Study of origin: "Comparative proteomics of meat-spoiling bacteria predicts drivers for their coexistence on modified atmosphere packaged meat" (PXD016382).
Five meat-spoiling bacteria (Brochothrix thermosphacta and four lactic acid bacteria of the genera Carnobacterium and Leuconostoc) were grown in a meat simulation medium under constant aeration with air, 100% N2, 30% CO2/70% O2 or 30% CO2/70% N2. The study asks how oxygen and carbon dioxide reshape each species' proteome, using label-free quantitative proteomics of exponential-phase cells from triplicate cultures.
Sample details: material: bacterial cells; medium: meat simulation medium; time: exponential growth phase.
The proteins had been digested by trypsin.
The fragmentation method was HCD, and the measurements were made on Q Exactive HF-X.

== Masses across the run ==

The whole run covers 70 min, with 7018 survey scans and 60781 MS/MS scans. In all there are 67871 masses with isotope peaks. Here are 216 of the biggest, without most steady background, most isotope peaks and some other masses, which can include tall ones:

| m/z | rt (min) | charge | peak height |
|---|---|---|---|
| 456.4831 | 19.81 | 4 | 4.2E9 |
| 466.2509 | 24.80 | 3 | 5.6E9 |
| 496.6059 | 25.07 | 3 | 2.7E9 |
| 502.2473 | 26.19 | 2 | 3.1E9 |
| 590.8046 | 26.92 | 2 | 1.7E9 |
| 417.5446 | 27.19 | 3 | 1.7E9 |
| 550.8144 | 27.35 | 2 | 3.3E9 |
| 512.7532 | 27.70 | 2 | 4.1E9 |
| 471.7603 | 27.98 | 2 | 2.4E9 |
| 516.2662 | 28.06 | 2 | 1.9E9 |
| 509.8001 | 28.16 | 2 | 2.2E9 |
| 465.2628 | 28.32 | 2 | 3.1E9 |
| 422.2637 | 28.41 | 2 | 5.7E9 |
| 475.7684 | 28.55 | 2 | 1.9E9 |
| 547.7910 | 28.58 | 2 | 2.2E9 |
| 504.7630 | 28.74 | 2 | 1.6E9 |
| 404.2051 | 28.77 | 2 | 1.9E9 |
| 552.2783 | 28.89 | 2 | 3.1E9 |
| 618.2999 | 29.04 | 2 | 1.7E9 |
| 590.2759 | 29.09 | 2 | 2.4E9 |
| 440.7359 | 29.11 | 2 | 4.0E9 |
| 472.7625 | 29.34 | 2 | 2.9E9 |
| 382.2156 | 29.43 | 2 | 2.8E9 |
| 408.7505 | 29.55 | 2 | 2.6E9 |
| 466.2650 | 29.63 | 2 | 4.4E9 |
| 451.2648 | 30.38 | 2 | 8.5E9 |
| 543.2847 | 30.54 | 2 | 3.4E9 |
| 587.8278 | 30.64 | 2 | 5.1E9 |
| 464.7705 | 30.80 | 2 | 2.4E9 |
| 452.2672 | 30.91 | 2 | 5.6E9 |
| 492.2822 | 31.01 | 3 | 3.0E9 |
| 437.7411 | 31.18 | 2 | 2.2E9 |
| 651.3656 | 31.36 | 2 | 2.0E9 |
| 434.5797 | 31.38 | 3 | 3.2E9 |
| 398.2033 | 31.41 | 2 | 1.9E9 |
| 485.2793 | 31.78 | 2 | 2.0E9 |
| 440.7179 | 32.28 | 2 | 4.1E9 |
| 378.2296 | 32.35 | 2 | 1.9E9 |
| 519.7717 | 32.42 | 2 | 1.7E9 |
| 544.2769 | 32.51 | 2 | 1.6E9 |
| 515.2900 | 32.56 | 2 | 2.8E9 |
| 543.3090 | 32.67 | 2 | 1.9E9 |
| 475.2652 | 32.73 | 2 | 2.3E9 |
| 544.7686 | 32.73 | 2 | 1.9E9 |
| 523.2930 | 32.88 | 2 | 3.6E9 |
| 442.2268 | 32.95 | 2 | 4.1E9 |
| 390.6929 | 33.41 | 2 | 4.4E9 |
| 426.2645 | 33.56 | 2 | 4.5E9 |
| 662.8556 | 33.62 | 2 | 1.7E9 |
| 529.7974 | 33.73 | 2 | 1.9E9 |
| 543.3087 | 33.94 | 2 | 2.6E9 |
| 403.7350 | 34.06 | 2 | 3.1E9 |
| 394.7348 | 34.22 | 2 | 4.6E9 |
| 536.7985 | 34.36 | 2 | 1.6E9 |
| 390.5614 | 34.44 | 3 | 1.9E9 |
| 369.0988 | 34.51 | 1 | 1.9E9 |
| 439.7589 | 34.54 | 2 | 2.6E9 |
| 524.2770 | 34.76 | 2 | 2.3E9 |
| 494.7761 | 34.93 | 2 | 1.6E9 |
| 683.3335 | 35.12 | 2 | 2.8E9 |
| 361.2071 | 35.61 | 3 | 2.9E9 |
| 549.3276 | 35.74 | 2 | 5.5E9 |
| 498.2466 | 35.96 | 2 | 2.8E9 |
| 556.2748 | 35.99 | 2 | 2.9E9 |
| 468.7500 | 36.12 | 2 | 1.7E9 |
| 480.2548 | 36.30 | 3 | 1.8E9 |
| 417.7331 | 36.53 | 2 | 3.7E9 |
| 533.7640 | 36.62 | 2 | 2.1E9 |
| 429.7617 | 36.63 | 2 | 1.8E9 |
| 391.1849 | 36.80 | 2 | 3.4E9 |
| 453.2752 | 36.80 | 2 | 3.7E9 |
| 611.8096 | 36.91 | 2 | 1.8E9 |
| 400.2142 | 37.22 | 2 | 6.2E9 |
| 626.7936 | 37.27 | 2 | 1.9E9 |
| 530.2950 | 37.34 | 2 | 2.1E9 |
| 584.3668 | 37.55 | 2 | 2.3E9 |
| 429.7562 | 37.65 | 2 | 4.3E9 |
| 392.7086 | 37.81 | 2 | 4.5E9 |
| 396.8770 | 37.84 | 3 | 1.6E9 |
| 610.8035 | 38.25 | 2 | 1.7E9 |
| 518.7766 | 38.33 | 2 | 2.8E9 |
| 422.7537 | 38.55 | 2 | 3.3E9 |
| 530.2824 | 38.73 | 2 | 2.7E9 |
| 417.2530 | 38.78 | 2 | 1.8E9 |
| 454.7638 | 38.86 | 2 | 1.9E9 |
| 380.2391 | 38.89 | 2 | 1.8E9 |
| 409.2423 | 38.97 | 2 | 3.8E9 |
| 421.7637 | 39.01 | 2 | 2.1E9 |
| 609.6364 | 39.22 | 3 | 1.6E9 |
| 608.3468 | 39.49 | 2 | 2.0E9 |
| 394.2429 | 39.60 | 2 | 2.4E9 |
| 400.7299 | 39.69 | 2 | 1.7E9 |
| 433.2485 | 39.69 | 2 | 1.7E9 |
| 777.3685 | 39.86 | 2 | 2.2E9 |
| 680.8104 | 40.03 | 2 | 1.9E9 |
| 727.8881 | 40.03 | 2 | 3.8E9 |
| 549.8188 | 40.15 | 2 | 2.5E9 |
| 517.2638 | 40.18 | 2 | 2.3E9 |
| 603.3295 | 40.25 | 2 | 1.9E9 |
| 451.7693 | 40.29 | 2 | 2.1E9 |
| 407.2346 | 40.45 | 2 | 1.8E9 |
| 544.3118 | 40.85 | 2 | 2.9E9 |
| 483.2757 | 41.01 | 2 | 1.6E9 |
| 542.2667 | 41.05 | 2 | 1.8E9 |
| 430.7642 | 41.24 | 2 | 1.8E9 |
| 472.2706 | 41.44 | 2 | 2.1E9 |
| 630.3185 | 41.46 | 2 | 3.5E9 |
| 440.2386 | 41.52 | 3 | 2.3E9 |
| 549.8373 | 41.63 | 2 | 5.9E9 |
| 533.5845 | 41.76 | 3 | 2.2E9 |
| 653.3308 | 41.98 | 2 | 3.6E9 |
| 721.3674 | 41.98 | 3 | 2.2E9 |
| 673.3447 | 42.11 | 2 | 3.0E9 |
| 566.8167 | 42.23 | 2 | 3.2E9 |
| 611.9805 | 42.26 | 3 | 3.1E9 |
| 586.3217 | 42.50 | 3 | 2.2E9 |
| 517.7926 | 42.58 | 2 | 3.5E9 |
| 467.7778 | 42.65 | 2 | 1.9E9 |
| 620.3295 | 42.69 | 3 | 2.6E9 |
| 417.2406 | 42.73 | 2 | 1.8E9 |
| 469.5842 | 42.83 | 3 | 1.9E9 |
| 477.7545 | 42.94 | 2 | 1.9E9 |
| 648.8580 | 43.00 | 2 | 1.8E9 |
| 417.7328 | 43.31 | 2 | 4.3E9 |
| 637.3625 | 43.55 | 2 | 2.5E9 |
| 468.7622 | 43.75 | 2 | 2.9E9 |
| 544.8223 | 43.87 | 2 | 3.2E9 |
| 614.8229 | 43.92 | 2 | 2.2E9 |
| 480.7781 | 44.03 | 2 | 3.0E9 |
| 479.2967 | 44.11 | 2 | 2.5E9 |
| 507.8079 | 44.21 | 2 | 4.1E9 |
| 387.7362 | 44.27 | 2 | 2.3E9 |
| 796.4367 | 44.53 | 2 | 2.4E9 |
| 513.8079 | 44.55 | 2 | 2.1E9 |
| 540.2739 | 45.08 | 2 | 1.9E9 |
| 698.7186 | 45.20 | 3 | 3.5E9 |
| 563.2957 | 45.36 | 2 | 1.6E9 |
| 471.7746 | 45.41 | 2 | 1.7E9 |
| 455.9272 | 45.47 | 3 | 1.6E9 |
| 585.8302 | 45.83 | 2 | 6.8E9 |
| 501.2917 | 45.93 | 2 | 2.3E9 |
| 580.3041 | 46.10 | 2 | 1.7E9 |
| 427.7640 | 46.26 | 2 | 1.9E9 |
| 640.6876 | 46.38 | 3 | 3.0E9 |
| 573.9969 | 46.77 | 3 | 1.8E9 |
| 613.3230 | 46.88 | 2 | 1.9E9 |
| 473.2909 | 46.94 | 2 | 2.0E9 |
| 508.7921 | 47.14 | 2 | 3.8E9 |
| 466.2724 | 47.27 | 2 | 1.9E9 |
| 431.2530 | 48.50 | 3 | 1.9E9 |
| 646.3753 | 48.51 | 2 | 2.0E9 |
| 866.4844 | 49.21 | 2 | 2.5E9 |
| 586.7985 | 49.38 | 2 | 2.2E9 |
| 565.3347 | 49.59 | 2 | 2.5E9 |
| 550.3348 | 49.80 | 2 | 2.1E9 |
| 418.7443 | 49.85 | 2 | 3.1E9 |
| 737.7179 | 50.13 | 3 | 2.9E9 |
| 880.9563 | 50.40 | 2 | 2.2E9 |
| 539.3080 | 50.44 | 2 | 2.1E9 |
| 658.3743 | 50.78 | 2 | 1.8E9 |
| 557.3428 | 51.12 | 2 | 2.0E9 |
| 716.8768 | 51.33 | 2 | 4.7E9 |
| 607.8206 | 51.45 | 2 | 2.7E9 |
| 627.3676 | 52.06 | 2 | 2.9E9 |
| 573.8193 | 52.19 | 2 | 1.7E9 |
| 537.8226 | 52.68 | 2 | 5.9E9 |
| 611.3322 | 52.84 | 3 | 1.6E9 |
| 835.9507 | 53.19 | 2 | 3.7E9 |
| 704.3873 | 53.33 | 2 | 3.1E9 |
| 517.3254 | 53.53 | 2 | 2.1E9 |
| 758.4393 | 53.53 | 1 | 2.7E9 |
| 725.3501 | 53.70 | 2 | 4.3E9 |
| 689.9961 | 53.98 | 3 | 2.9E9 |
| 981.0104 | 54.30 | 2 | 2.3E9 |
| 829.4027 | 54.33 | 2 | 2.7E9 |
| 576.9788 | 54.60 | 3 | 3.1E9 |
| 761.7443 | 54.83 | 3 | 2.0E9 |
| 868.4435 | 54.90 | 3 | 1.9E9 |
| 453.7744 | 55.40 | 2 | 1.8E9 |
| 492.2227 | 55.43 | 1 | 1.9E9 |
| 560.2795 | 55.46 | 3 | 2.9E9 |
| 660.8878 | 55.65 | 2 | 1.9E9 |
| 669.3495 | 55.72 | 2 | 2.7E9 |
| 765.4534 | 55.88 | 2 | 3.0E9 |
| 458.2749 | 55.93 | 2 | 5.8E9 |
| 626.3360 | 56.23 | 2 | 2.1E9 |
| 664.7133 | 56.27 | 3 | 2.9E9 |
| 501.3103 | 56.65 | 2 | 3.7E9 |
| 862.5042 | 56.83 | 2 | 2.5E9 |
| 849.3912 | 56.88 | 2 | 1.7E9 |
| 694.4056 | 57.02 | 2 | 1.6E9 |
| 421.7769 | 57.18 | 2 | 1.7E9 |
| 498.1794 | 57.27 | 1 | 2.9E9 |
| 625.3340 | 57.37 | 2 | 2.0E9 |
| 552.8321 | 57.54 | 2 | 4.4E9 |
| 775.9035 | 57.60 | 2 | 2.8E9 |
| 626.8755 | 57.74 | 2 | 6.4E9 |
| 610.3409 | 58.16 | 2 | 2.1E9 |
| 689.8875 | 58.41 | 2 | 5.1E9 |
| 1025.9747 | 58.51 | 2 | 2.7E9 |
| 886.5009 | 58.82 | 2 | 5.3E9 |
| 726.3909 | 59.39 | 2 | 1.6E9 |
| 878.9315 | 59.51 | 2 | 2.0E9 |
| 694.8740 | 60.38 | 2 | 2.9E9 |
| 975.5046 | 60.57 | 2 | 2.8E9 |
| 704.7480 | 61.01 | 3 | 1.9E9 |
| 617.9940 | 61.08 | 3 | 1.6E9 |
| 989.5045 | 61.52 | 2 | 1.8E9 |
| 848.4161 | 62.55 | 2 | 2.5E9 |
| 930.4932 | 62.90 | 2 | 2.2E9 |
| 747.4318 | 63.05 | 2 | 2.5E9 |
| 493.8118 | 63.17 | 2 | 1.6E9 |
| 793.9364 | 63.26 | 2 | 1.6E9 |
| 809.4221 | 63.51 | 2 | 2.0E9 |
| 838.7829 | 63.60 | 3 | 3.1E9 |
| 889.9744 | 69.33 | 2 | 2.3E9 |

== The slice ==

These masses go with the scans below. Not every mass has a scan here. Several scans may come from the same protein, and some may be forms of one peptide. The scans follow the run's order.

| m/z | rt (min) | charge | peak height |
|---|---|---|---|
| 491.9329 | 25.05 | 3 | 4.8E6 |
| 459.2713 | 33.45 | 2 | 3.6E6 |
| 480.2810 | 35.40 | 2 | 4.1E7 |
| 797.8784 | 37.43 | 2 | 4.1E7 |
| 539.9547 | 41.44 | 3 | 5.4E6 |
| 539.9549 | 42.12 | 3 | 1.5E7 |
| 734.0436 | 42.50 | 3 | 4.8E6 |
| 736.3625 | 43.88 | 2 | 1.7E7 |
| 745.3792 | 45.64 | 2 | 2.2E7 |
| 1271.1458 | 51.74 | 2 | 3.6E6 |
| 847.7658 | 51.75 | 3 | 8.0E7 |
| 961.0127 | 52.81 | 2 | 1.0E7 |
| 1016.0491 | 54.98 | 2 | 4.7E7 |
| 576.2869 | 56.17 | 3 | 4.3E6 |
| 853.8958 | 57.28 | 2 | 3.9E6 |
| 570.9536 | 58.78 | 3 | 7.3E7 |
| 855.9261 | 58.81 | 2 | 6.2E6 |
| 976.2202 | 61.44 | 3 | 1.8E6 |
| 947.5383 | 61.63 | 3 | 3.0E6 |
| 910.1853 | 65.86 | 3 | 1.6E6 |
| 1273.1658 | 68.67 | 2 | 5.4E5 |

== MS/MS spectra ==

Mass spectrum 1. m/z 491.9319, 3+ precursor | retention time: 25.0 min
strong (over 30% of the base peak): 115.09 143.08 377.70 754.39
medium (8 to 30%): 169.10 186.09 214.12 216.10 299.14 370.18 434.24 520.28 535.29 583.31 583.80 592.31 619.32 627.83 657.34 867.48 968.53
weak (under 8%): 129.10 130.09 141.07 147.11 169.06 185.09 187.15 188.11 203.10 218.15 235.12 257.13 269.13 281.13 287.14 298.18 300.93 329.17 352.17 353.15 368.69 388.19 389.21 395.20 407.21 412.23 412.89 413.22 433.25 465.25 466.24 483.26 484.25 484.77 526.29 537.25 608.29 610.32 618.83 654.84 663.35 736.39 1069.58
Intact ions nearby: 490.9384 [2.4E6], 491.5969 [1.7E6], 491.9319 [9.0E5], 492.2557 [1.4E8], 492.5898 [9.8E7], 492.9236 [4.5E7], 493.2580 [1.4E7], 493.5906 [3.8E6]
ID: no confident match

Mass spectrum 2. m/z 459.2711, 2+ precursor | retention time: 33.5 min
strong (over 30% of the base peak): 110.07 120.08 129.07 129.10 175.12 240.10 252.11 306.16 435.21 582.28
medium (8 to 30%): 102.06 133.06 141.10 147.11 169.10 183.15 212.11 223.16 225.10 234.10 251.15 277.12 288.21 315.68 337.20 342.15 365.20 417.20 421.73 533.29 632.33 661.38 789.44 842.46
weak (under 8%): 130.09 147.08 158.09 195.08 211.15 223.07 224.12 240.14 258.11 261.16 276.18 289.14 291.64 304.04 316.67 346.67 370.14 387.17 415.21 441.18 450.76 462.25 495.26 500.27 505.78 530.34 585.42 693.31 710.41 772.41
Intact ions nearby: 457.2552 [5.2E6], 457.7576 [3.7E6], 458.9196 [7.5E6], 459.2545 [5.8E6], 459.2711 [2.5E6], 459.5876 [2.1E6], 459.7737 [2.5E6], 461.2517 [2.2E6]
ID: KQMLEIR, 90%
From: Quaternary amine transport ATP-binding protein (KIJ07_03275, A0ABS7V251)
Explained peaks: [(102.06, "imm E"), (158.09, "y1-NH3"), (175.12, "y1"), (240.14, "b2-NH3"), (288.21, "y2"), (315.68, "b5++"), (450.76, "precursor-NH3++"), (530.34, "y4"), (661.38, "y5"), (772.41, "y6-NH3"), (789.44, "y6")]
Probable second peptide in the scan: GGHIPAPIHSFKN, 3+, precursor 458.92. Ions: y1 133.06, b3 252.11, y2 261.16, b4 365.20, b5 462.25, y4 495.26, b6 533.29, y5 632.33, y7 842.46

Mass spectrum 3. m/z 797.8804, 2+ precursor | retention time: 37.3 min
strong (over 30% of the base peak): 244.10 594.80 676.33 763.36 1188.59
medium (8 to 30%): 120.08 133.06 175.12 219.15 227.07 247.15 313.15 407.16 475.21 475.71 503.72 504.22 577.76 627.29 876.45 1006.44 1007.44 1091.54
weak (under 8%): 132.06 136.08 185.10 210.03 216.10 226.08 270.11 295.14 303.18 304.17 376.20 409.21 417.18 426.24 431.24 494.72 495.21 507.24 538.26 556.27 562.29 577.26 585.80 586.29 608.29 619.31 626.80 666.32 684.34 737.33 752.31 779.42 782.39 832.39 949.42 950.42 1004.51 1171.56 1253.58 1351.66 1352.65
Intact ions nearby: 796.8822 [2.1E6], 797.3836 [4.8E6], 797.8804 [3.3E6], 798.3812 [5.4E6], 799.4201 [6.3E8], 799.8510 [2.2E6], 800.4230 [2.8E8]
ID: DQYPSQLSGGMQQR, 99%
From: Quaternary amine transport ATP-binding protein (KIJ07_03275, A0ABS7V251)
Explained peaks: [(136.08, "imm Y"), (175.12, "y1"), (185.10, "PS internal"), (216.10, "a2"), (226.08, "b2-H2O"), (227.07, "b2-NH3"), (244.10, "b2"), (295.14, "PSQ-H2O internal"), (303.18, "y2"), (313.15, "PSQ internal"), (407.16, "b3"), (426.24, "PSQL internal"), (431.24, "y3"), (562.29, "y4"), (585.80, "y11-H2O++"), (586.29, "y11-NH3++"), (594.80, "y11++"), (619.31, "y5"), (676.33, "y6"), (763.36, "y7"), (832.39, "b7"), (876.45, "y8"), (1004.51, "y9"), (1091.54, "y10"), (1171.56, "y11-NH3"), (1188.59, "y11"), (1351.66, "y12")]

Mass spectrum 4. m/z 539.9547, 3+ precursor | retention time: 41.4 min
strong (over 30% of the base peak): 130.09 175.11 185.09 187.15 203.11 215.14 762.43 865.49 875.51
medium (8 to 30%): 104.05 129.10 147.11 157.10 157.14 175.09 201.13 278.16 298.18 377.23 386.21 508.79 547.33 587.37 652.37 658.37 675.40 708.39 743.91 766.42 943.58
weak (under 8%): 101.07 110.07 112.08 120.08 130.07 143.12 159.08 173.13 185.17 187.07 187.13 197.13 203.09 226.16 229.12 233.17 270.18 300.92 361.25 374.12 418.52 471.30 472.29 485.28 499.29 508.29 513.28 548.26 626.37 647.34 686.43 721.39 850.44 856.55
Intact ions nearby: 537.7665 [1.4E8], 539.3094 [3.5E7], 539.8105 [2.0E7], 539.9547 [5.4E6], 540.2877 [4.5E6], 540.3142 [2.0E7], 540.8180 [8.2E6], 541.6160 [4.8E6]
ID: MADEEVSGLVAVNRK, 90%
From: Quaternary amine transport ATP-binding protein (KIJ07_03275, A0ABS7V251)
Explained peaks: [(104.05, "imm M"), (129.10, "y1-H2O"), (130.09, "y1-NH3"), (147.11, "y1"), (175.09, "a2"), (203.09, "b2"), (472.29, "y9++"), (587.37, "y5"), (686.43, "y6"), (708.39, "y13++"), (743.91, "y14++"), (856.55, "y8"), (943.58, "y9")]
Probable second peptide in the scan: TTLSQGIVMK, 2+, precursor 539.31. Ions: b2 203.11, y2 278.16, y3 377.23, y5 547.33, y6 675.40, y7 762.43, y8 875.51

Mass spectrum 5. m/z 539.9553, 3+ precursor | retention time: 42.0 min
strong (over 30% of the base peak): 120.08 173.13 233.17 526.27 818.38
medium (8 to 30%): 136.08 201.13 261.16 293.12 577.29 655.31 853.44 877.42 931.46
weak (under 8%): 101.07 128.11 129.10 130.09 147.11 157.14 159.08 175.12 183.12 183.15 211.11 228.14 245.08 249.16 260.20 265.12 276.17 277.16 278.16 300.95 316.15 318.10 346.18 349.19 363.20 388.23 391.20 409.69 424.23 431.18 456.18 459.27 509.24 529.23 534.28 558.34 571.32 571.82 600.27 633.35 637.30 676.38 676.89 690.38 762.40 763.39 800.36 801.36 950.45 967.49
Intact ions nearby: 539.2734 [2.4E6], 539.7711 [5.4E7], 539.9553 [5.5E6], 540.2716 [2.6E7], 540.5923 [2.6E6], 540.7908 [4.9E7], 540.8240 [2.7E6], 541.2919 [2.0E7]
ID: KMADEEVSGLVAVNR, 90%
From: Quaternary amine transport ATP-binding protein (KIJ07_03275, A0ABS7V251)
Explained peaks: [(175.12, "y1"), (388.23, "y3"), (459.27, "y4"), (534.28, "precursor-NH3+++"), (558.34, "y5")]

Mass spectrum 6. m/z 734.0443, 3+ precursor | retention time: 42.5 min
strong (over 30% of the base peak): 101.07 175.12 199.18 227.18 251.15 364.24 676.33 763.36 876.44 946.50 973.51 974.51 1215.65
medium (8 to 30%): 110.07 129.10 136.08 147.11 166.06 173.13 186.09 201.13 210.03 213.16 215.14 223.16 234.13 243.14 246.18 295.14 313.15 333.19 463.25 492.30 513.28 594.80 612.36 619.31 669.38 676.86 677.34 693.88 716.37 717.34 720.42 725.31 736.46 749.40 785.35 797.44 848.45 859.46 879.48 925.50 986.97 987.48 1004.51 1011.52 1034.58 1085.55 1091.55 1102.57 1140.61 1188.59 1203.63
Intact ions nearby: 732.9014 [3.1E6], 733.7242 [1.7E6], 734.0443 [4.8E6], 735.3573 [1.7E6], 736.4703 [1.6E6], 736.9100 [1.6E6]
ID: LLSYKDQYPSQLSGGMQQR via the M+1 peak, 99%
From: Quaternary amine transport ATP-binding protein (KIJ07_03275, A0ABS7V251)
Explained peaks: [(101.07, "imm Q"), (136.08, "imm Y"), (175.12, "y1"), (199.18, "a2"), (227.18, "b2"), (295.14, "PSQ-H2O internal"), (313.15, "PSQ internal"), (594.80, "y11++"), (619.31, "y5"), (676.33, "y6"), (763.36, "y7"), (876.44, "y8"), (986.97, "y17++"), (987.48, "y9-NH3"), (1004.51, "y9"), (1011.52, "b8"), (1091.55, "y10"), (1188.59, "y11")]

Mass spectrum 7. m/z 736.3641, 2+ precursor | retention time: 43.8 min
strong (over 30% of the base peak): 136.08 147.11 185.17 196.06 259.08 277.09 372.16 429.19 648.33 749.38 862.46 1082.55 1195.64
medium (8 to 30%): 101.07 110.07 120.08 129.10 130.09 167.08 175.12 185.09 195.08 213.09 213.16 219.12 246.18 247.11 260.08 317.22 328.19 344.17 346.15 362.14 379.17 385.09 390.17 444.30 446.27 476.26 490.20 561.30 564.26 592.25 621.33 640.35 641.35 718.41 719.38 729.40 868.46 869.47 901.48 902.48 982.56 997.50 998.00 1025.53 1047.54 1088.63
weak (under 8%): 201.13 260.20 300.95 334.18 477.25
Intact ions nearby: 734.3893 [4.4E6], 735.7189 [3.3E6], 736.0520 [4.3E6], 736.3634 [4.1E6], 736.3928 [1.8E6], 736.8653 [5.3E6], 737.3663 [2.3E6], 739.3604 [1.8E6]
ID: EM[Oxidation]LGYLTSDEAVK, 99%
From: Quaternary amine transport ATP-binding protein (KIJ07_03275, A0ABS7V251)
Explained peaks: [(129.10, "y1-H2O"), (130.09, "y1-NH3"), (136.08, "imm Y"), (147.11, "y1"), (213.09, "b2-CH4SO"), (246.18, "y2"), (259.08, "b2-H2O"), (277.09, "b2"), (317.22, "y3"), (334.18, "LGY internal"), (372.16, "b3-H2O"), (390.17, "b3"), (429.19, "b4-H2O"), (446.27, "y4"), (561.30, "y5"), (592.25, "b5-H2O"), (648.33, "y6"), (749.38, "y7"), (862.46, "y8"), (1025.53, "y9"), (1082.55, "y10"), (1195.64, "y11")]

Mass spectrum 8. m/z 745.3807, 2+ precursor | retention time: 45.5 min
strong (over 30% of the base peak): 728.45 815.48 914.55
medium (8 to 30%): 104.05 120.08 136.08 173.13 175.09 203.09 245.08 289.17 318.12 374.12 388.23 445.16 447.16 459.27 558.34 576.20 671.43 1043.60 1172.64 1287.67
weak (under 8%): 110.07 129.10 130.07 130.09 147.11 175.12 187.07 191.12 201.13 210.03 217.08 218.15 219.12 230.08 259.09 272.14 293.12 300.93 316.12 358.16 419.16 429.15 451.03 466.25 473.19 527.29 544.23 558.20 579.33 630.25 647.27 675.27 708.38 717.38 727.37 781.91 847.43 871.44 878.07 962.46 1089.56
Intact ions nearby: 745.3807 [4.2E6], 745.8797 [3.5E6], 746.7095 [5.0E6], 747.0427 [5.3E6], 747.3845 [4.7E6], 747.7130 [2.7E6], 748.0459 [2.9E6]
Compared with scan 4, the neutral mass is about 128.10 Da lighter. The peaks in common include scan 4's b2. Shifted by that mass: that scan's y5 to 459.27 (y4 here), y6 to 558.34 (y5 here), y8 to 728.45 (y7 here), y9 to 815.48 (y8 here).
ID: MADEEVSGLVAVNR, 99%
From: Quaternary amine transport ATP-binding protein (KIJ07_03275, A0ABS7V251)
Explained peaks: [(104.05, "imm M"), (175.09, "a2"), (175.12, "y1"), (187.07, "AD internal"), (203.09, "b2"), (217.08, "DE-CO internal"), (245.08, "DE internal"), (259.09, "EE internal"), (272.14, "y2-NH3"), (289.17, "y2"), (316.12, "ADE internal"), (318.12, "b3"), (358.16, "EEV internal"), (374.12, "DEE internal"), (388.23, "y3"), (419.16, "a4"), (429.15, "b4-H2O"), (445.16, "ADEE internal"), (447.16, "b4"), (459.27, "y4"), (473.19, "DEEV internal"), (558.20, "b5-H2O"), (558.34, "y5"), (576.20, "b5"), (671.43, "y6"), (728.45, "y7"), (815.48, "y8"), (914.55, "y9"), (1043.60, "y10"), (1172.64, "y11"), (1287.67, "y12")]

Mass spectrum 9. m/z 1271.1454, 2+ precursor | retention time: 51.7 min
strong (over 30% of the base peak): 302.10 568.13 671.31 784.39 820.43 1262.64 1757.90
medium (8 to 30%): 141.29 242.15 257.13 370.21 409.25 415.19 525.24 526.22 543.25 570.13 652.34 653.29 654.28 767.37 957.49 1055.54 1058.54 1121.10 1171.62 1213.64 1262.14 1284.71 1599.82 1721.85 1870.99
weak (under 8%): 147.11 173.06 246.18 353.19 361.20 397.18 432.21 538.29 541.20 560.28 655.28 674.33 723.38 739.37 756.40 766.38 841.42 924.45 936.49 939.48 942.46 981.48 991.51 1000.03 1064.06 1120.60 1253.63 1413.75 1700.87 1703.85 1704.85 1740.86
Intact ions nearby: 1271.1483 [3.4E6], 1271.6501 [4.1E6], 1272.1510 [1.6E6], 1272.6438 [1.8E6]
ID: DGELQQIGTGEEILTHPANEYVK, 99%
From: Quaternary amine transport ATP-binding protein (KIJ07_03275, A0ABS7V251)
Explained peaks: [(147.11, "y1"), (173.06, "b2"), (242.15, "LQ internal"), (246.18, "y2"), (257.13, "QQ internal"), (302.10, "b3"), (370.21, "LQQ internal"), (397.18, "b4-H2O"), (409.25, "y3"), (415.19, "b4"), (525.24, "b5-H2O"), (526.22, "b5-NH3"), (538.29, "y4"), (543.25, "b5"), (652.34, "y5"), (653.29, "b6-H2O"), (654.28, "b6-NH3"), (671.31, "b6"), (674.33, "PANEYV internal"), (723.38, "y6"), (756.40, "a7"), (766.38, "b7-H2O"), (767.37, "b7-NH3"), (784.39, "b7"), (820.43, "y7"), (841.42, "b8"), (924.45, "b9-H2O"), (939.48, "y8-H2O"), (942.46, "b9"), (957.49, "y8"), (981.48, "b10-H2O"), (991.51, "y18-NH3++"), (1000.03, "y18++"), (1055.54, "y19-NH3++"), (1058.54, "y9"), (1064.06, "y19++"), (1120.60, "y20++"), (1121.10, "y20++ M+1"), (1171.62, "y10"), (1213.64, "y22++"), (1262.14, "precursor-H2O++"), (1262.64, "precursor-NH3++"), (1284.71, "y11"), (1413.75, "y12"), (1599.82, "y14"), (1700.87, "y15"), (1703.85, "b16-H2O"), (1704.85, "b16-H2O M+1"), (1721.85, "b16"), (1740.86, "y16-NH3"), (1757.90, "y16"), (1870.99, "y17")]

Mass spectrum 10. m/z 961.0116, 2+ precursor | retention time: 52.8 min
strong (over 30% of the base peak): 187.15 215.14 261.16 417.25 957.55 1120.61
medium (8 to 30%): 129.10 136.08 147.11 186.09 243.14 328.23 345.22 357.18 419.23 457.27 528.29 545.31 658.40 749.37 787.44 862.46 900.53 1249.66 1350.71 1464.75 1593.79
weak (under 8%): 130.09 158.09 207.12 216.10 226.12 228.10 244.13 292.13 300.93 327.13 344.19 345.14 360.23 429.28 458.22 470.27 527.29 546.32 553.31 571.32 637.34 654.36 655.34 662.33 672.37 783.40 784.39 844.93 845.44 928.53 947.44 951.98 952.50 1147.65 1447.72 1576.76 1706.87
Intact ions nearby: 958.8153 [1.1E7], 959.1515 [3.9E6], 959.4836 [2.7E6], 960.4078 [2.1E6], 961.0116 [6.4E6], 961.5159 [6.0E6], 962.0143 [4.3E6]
ID: TLLENTEYGLEIQGVNK, 99%
From: Quaternary amine transport ATP-binding protein (KIJ07_03275, A0ABS7V251)
Explained peaks: [(129.10, "y1-H2O"), (130.09, "y1-NH3"), (136.08, "imm Y"), (147.11, "y1"), (158.09, "QG-CO internal"), (186.09, "QG internal"), (187.15, "a2"), (215.14, "b2"), (216.10, "NT internal"), (243.14, "LE internal"), (244.13, "y2-NH3"), (261.16, "y2"), (327.13, "ENT-H2O internal"), (328.23, "b3"), (345.14, "ENT internal"), (357.18, "LEN internal"), (360.23, "y3"), (417.25, "y4"), (429.28, "a4"), (457.27, "b4"), (470.27, "LLEN internal"), (528.29, "y5-NH3"), (545.31, "y5"), (553.31, "b5-H2O"), (571.32, "b5"), (654.36, "b6-H2O"), (655.34, "b6-NH3"), (658.40, "y6"), (672.37, "b6"), (783.40, "b7-H2O"), (784.39, "b7-NH3"), (787.44, "y7"), (844.93, "y15-H2O++"), (845.44, "y15-NH3++"), (900.53, "y8"), (947.44, "b8-NH3"), (952.50, "precursor-NH3++"), (957.55, "y9"), (1120.61, "y10"), (1249.66, "y11"), (1350.71, "y12"), (1447.72, "y13-NH3"), (1464.75, "y13"), (1576.76, "y14-NH3"), (1593.79, "y14"), (1706.87, "y15")]

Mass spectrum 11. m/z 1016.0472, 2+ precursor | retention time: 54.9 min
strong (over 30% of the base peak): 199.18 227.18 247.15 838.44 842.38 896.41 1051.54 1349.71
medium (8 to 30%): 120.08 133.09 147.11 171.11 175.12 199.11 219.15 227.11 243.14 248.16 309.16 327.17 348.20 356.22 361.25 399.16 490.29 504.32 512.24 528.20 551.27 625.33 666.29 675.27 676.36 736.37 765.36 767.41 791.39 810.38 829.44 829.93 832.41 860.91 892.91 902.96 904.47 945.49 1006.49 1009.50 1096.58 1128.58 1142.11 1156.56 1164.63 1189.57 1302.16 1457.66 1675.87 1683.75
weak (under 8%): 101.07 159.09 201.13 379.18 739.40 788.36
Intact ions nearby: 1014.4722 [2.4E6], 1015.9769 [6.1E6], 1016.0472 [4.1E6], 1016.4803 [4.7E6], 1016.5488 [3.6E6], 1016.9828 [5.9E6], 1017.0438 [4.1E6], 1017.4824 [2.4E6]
ID: LIEPTQGQLFIDGEEITK, 99%
From: Quaternary amine transport ATP-binding protein (KIJ07_03275, A0ABS7V251)
Explained peaks: [(101.07, "imm Q"), (120.08, "imm F"), (147.11, "y1"), (171.11, "PT-CO internal"), (199.11, "PT internal"), (199.18, "a2"), (227.11, "EP internal"), (227.18, "b2"), (243.14, "IE internal"), (248.16, "y2"), (309.16, "PTQ-H2O internal"), (327.17, "PTQ internal"), (356.22, "b3"), (361.25, "y3"), (490.29, "y4"), (676.36, "y6"), (791.39, "y7"), (829.44, "y15-H2O++"), (829.93, "y15-NH3++"), (838.44, "y15++"), (902.96, "y16++"), (904.47, "y8"), (1051.54, "y9"), (1164.63, "y10"), (1349.71, "y12"), (1675.87, "y15")]
Probable second peptide in the scan: FVTPEGDEFIMVDTAGM[Oxidation]R, 2+, precursor 1015.98. Ions: y1 175.12, b2 247.15, b3 348.20, y3 379.18, y5 551.27, y6 666.29, y7 765.36, y10 1156.56, y13 1457.66, y15 1683.75

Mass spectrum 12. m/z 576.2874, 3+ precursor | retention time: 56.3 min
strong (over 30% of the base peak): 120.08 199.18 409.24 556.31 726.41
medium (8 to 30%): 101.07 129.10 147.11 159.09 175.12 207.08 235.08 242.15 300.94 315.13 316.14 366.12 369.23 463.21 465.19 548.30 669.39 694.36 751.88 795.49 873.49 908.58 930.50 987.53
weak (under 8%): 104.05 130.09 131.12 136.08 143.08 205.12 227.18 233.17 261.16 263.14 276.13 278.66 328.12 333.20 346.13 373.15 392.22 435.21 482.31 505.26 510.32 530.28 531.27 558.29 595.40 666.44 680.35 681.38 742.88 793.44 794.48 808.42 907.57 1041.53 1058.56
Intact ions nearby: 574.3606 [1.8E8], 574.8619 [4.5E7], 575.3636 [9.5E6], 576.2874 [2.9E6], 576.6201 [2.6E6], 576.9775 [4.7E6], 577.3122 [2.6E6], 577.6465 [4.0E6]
ID: M[Oxidation]SMVFQNFGLFPHR, 95%
From: Quaternary amine transport ATP-binding protein (KIJ07_03275, A0ABS7V251)
Explained peaks: [(101.07, "imm Q"), (104.05, "imm M"), (120.08, "imm F"), (175.12, "y1"), (205.12, "y3++"), (207.08, "a2"), (233.17, "LF-CO internal"), (235.08, "b2"), (261.16, "LF internal"), (278.66, "y4++"), (366.12, "b3"), (409.24, "y3"), (465.19, "b4"), (556.31, "y4"), (669.39, "y5"), (726.41, "y6"), (873.49, "y7"), (987.53, "y8")]

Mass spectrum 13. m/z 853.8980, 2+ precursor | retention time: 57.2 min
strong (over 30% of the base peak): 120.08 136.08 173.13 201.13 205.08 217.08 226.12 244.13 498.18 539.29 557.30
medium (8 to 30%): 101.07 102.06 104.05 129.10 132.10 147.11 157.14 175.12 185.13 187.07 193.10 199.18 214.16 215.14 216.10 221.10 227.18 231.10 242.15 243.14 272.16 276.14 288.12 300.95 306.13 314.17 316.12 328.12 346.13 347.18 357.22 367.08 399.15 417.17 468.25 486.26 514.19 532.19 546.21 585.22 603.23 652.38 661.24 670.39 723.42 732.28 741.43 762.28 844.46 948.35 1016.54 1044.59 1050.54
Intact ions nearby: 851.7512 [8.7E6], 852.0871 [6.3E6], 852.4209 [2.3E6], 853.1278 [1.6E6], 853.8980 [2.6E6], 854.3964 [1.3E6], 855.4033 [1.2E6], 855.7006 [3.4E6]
ID: GSVLEALADTEGEETDA, 99%
From: Quaternary amine transport ATP-binding protein (KIJ07_03275, A0ABS7V251)
Explained peaks: [(102.06, "imm E"), (187.07, "y2-H2O"), (205.08, "y2"), (226.12, "b3-H2O"), (244.13, "b3"), (288.12, "y3-H2O"), (306.13, "y3"), (314.17, "LEA internal"), (316.12, "EGE internal"), (328.12, "DTE-H2O internal"), (346.13, "DTE internal"), (357.22, "b4"), (417.17, "y4-H2O"), (468.25, "b5-H2O"), (486.26, "b5"), (539.29, "b6-H2O"), (546.21, "y5-H2O"), (557.30, "b6"), (603.23, "y6-H2O"), (652.38, "b7-H2O"), (670.39, "b7"), (723.42, "b8-H2O"), (732.28, "y7-H2O"), (741.43, "b8"), (948.35, "y9-H2O")]

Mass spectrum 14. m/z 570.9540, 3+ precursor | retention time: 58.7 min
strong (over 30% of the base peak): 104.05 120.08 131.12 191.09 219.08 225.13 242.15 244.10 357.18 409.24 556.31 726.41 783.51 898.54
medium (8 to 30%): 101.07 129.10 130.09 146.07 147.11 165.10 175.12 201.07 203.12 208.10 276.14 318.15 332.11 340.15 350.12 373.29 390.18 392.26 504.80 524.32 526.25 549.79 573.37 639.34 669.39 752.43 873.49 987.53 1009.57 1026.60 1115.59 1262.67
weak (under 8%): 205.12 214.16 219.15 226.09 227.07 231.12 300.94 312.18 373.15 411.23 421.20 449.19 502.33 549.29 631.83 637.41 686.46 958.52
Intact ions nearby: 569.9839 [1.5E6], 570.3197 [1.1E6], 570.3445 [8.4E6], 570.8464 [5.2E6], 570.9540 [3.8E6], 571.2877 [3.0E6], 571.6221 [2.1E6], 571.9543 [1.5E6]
Against scan 12, this peptide measures about 16.00 Da lighter. Recurring here: scan 12's y1, y3, y3++, y4, y5, y6, y7 and y8. Moved by the same mass: that scan's b2 to 219.08, b3 to 350.12, b4 to 449.19.
ID: MSMVFQNFGLFPHR, 99%
From: Quaternary amine transport ATP-binding protein (KIJ07_03275, A0ABS7V251)
Explained peaks: [(101.07, "imm Q"), (104.05, "imm M"), (120.08, "imm F"), (175.12, "y1"), (191.09, "a2"), (201.07, "b2-H2O"), (203.12, "MV-CO internal"), (205.12, "y3++"), (219.08, "b2"), (231.12, "MV internal"), (276.14, "FQ internal"), (312.18, "y2"), (318.15, "SMV internal"), (332.11, "b3-H2O"), (350.12, "b3"), (390.18, "FQN internal"), (409.24, "y3"), (421.20, "a4"), (449.19, "b4"), (549.79, "y9-NH3++"), (556.31, "y4"), (631.83, "y10++"), (669.39, "y5"), (726.41, "y6"), (873.49, "y7"), (987.53, "y8"), (1115.59, "y9"), (1262.67, "y10")]
Probable second peptide in the scan: IQDPLAELIK, 2+, precursor 570.34. Ions: y1 147.11, b2 242.15, b3 357.18, y3 373.29, y4 502.33, y5 573.37, y6 686.46, y7 783.51, y8 898.54, y9 1026.60

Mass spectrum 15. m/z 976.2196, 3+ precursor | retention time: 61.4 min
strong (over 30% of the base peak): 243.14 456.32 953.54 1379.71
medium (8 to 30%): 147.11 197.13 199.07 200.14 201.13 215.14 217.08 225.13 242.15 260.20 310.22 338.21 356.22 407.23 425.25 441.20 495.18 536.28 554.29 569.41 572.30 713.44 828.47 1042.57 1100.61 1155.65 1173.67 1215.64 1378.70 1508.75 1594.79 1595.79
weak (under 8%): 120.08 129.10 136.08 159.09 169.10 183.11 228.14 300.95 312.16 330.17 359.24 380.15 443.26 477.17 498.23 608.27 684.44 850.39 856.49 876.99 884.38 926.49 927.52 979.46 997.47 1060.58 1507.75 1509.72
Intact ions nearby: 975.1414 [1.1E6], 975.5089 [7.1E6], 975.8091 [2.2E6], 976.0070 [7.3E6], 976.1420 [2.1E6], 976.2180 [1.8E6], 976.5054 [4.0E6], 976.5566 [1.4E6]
ID: SKVLTAESIMIPALTTNIDVDGPTVALR via the M+1 peak, 90%
From: Quaternary amine transport ATP-binding protein (KIJ07_03275, A0ABS7V251)
Explained peaks: [(713.44, "y7"), (828.47, "y8"), (876.99, "y17++"), (1042.57, "y10"), (1060.58, "b10"), (1155.65, "y11"), (1173.67, "b11")]

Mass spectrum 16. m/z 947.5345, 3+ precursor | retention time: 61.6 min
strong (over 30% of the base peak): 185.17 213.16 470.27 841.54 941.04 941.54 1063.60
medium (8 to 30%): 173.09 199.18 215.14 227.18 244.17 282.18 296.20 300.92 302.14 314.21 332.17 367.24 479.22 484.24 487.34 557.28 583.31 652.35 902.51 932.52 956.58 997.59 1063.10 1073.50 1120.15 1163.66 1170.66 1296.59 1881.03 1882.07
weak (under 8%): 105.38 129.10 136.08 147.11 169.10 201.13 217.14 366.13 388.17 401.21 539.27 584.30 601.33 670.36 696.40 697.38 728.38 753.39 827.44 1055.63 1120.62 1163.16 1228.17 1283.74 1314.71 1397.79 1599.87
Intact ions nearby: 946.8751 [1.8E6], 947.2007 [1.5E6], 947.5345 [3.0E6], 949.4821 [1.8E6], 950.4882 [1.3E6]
ID: VLTAESIMIPALTTNIDVDGPTVALRK via the M+2 peak, 80%; or VLTAESIMIPALTTN[Deamidated]IDVDGPTVALRK via the M+1 peak, 15%
From: Quaternary amine transport ATP-binding protein (KIJ07_03275, A0ABS7V251)
Explained peaks for the first candidate: [(129.10, "y1-H2O"), (147.11, "y1"), (169.10, "PA internal"), (173.09, "TA internal"), (185.17, "a2"), (201.13, "SI internal"), (213.16, "b2"), (215.14, "LT internal"), (282.18, "IPA internal"), (296.20, "b3-H2O"), (302.14, "TAE internal"), (314.21, "b3"), (332.17, "SIM internal"), (367.24, "b4-H2O"), (401.21, "AESI internal"), (470.27, "y9-NH3++"), (487.34, "y4"), (583.31, "b6-H2O"), (601.33, "b6"), (696.40, "b7-H2O"), (827.44, "b8-H2O"), (841.54, "y8"), (932.52, "y18-NH3++"), (941.04, "y18++"), (941.54, "y18++ M+1"), (997.59, "y19++"), (1055.63, "y10"), (1063.10, "y20++"), (1063.60, "y20++ M+1"), (1163.16, "y22++"), (1163.66, "y22++ M+1"), (1170.66, "y11"), (1283.74, "y12"), (1397.79, "y13"), (1599.87, "y15")]

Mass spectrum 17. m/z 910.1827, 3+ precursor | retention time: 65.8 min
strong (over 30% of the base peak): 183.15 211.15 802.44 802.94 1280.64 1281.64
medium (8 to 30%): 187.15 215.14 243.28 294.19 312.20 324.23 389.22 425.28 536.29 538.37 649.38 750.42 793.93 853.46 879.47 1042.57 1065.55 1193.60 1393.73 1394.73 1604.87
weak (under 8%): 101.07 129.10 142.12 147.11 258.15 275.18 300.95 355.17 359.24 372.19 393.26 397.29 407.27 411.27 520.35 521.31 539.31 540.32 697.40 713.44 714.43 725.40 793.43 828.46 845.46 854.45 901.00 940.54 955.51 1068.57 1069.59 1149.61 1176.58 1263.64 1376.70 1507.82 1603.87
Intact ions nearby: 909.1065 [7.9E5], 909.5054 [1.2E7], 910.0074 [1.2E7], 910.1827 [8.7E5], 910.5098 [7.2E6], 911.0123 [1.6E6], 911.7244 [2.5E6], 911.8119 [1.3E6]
ID: no reliable match

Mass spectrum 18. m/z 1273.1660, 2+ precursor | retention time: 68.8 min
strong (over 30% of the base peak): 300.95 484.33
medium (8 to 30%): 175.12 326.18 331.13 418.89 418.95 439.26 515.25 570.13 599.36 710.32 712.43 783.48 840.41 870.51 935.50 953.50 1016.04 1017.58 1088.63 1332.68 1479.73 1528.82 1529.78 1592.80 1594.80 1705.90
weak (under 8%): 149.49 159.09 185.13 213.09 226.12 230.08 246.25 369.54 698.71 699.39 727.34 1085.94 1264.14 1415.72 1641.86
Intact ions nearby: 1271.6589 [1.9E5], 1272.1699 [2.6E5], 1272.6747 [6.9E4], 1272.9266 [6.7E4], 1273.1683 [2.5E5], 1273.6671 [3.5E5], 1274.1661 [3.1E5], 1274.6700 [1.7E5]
ID: ALTNDPDILLM[Oxidation]DEAFSALDPLVR, 99%
From: Quaternary amine transport ATP-binding protein (KIJ07_03275, A0ABS7V251)
Explained peaks: [(175.12, "y1"), (185.13, "b2"), (213.09, "DP internal"), (230.08, "ND internal"), (326.18, "PDI internal"), (331.13, "TND internal"), (439.26, "PDIL internal"), (484.33, "y4"), (515.25, "b5"), (599.36, "y5"), (710.32, "b7-NH3"), (712.43, "y6"), (727.34, "b7"), (783.48, "y7"), (840.41, "b8"), (870.51, "y8"), (935.50, "b9-H2O"), (953.50, "b9"), (1016.04, "y18++"), (1017.58, "y9"), (1088.63, "y10"), (1264.14, "precursor-H2O++"), (1332.68, "y12"), (1415.72, "y13-CH4SO"), (1479.73, "y13"), (1592.80, "y14"), (1705.90, "y15")]

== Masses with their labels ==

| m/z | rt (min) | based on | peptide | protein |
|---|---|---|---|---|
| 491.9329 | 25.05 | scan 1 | unassigned | - |
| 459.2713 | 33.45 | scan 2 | KQMLEIR | Quaternary amine transport ATP-binding protein (A0ABS7V251) |
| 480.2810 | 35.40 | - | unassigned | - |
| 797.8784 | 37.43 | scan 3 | DQYPSQLSGGMQQR | Quaternary amine transport ATP-binding protein (A0ABS7V251) |
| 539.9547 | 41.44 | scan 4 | MADEEVSGLVAVNRK | Quaternary amine transport ATP-binding protein (A0ABS7V251) |
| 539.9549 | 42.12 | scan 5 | KMADEEVSGLVAVNR | Quaternary amine transport ATP-binding protein (A0ABS7V251) |
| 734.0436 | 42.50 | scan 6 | LLSYKDQYPSQLSGGMQQR via the M+1 peak | Quaternary amine transport ATP-binding protein (A0ABS7V251) |
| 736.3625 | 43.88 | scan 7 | EM[Oxidation]LGYLTSDEAVK | Quaternary amine transport ATP-binding protein (A0ABS7V251) |
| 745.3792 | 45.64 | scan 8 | MADEEVSGLVAVNR | Quaternary amine transport ATP-binding protein (A0ABS7V251) |
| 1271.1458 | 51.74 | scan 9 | DGELQQIGTGEEILTHPANEYVK | Quaternary amine transport ATP-binding protein (A0ABS7V251) |
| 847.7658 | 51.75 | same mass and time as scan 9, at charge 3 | DGELQQIGTGEEILTHPANEYVK | Quaternary amine transport ATP-binding protein (A0ABS7V251) |
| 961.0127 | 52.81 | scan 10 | TLLENTEYGLEIQGVNK | Quaternary amine transport ATP-binding protein (A0ABS7V251) |
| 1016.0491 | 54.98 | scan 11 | LIEPTQGQLFIDGEEITK | Quaternary amine transport ATP-binding protein (A0ABS7V251) |
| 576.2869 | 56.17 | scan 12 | M[Oxidation]SMVFQNFGLFPHR | Quaternary amine transport ATP-binding protein (A0ABS7V251) |
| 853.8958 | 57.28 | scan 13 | GSVLEALADTEGEETDA | Quaternary amine transport ATP-binding protein (A0ABS7V251) |
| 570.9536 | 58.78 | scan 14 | MSMVFQNFGLFPHR | Quaternary amine transport ATP-binding protein (A0ABS7V251) |
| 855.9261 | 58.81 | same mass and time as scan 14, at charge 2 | MSMVFQNFGLFPHR | Quaternary amine transport ATP-binding protein (A0ABS7V251) |
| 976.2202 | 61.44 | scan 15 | SKVLTAESIMIPALTTNIDVDGPTVALR via the M+1 peak | Quaternary amine transport ATP-binding protein (A0ABS7V251) |
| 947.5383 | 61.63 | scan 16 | VLTAESIMIPALTTNIDVDGPTVALRK via the M+2 peak (uncertain) | Quaternary amine transport ATP-binding protein (A0ABS7V251) |
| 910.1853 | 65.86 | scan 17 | unassigned | - |
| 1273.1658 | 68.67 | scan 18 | ALTNDPDILLM[Oxidation]DEAFSALDPLVR | Quaternary amine transport ATP-binding protein (A0ABS7V251) |

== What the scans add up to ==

- Scans 2, 3, 4, 5, 6, 7, 8, 9, 10, 11, 12, 13, 14, 15, 16 and 18: 15 peptides of Quaternary amine transport ATP-binding protein (KIJ07_03275, A0ABS7V251). These scans cover residues 76-93, 97-103, 107-137, 153-171, 177-199, 239-261, 270-313, 315-327 and 381-397 of its 397 residues.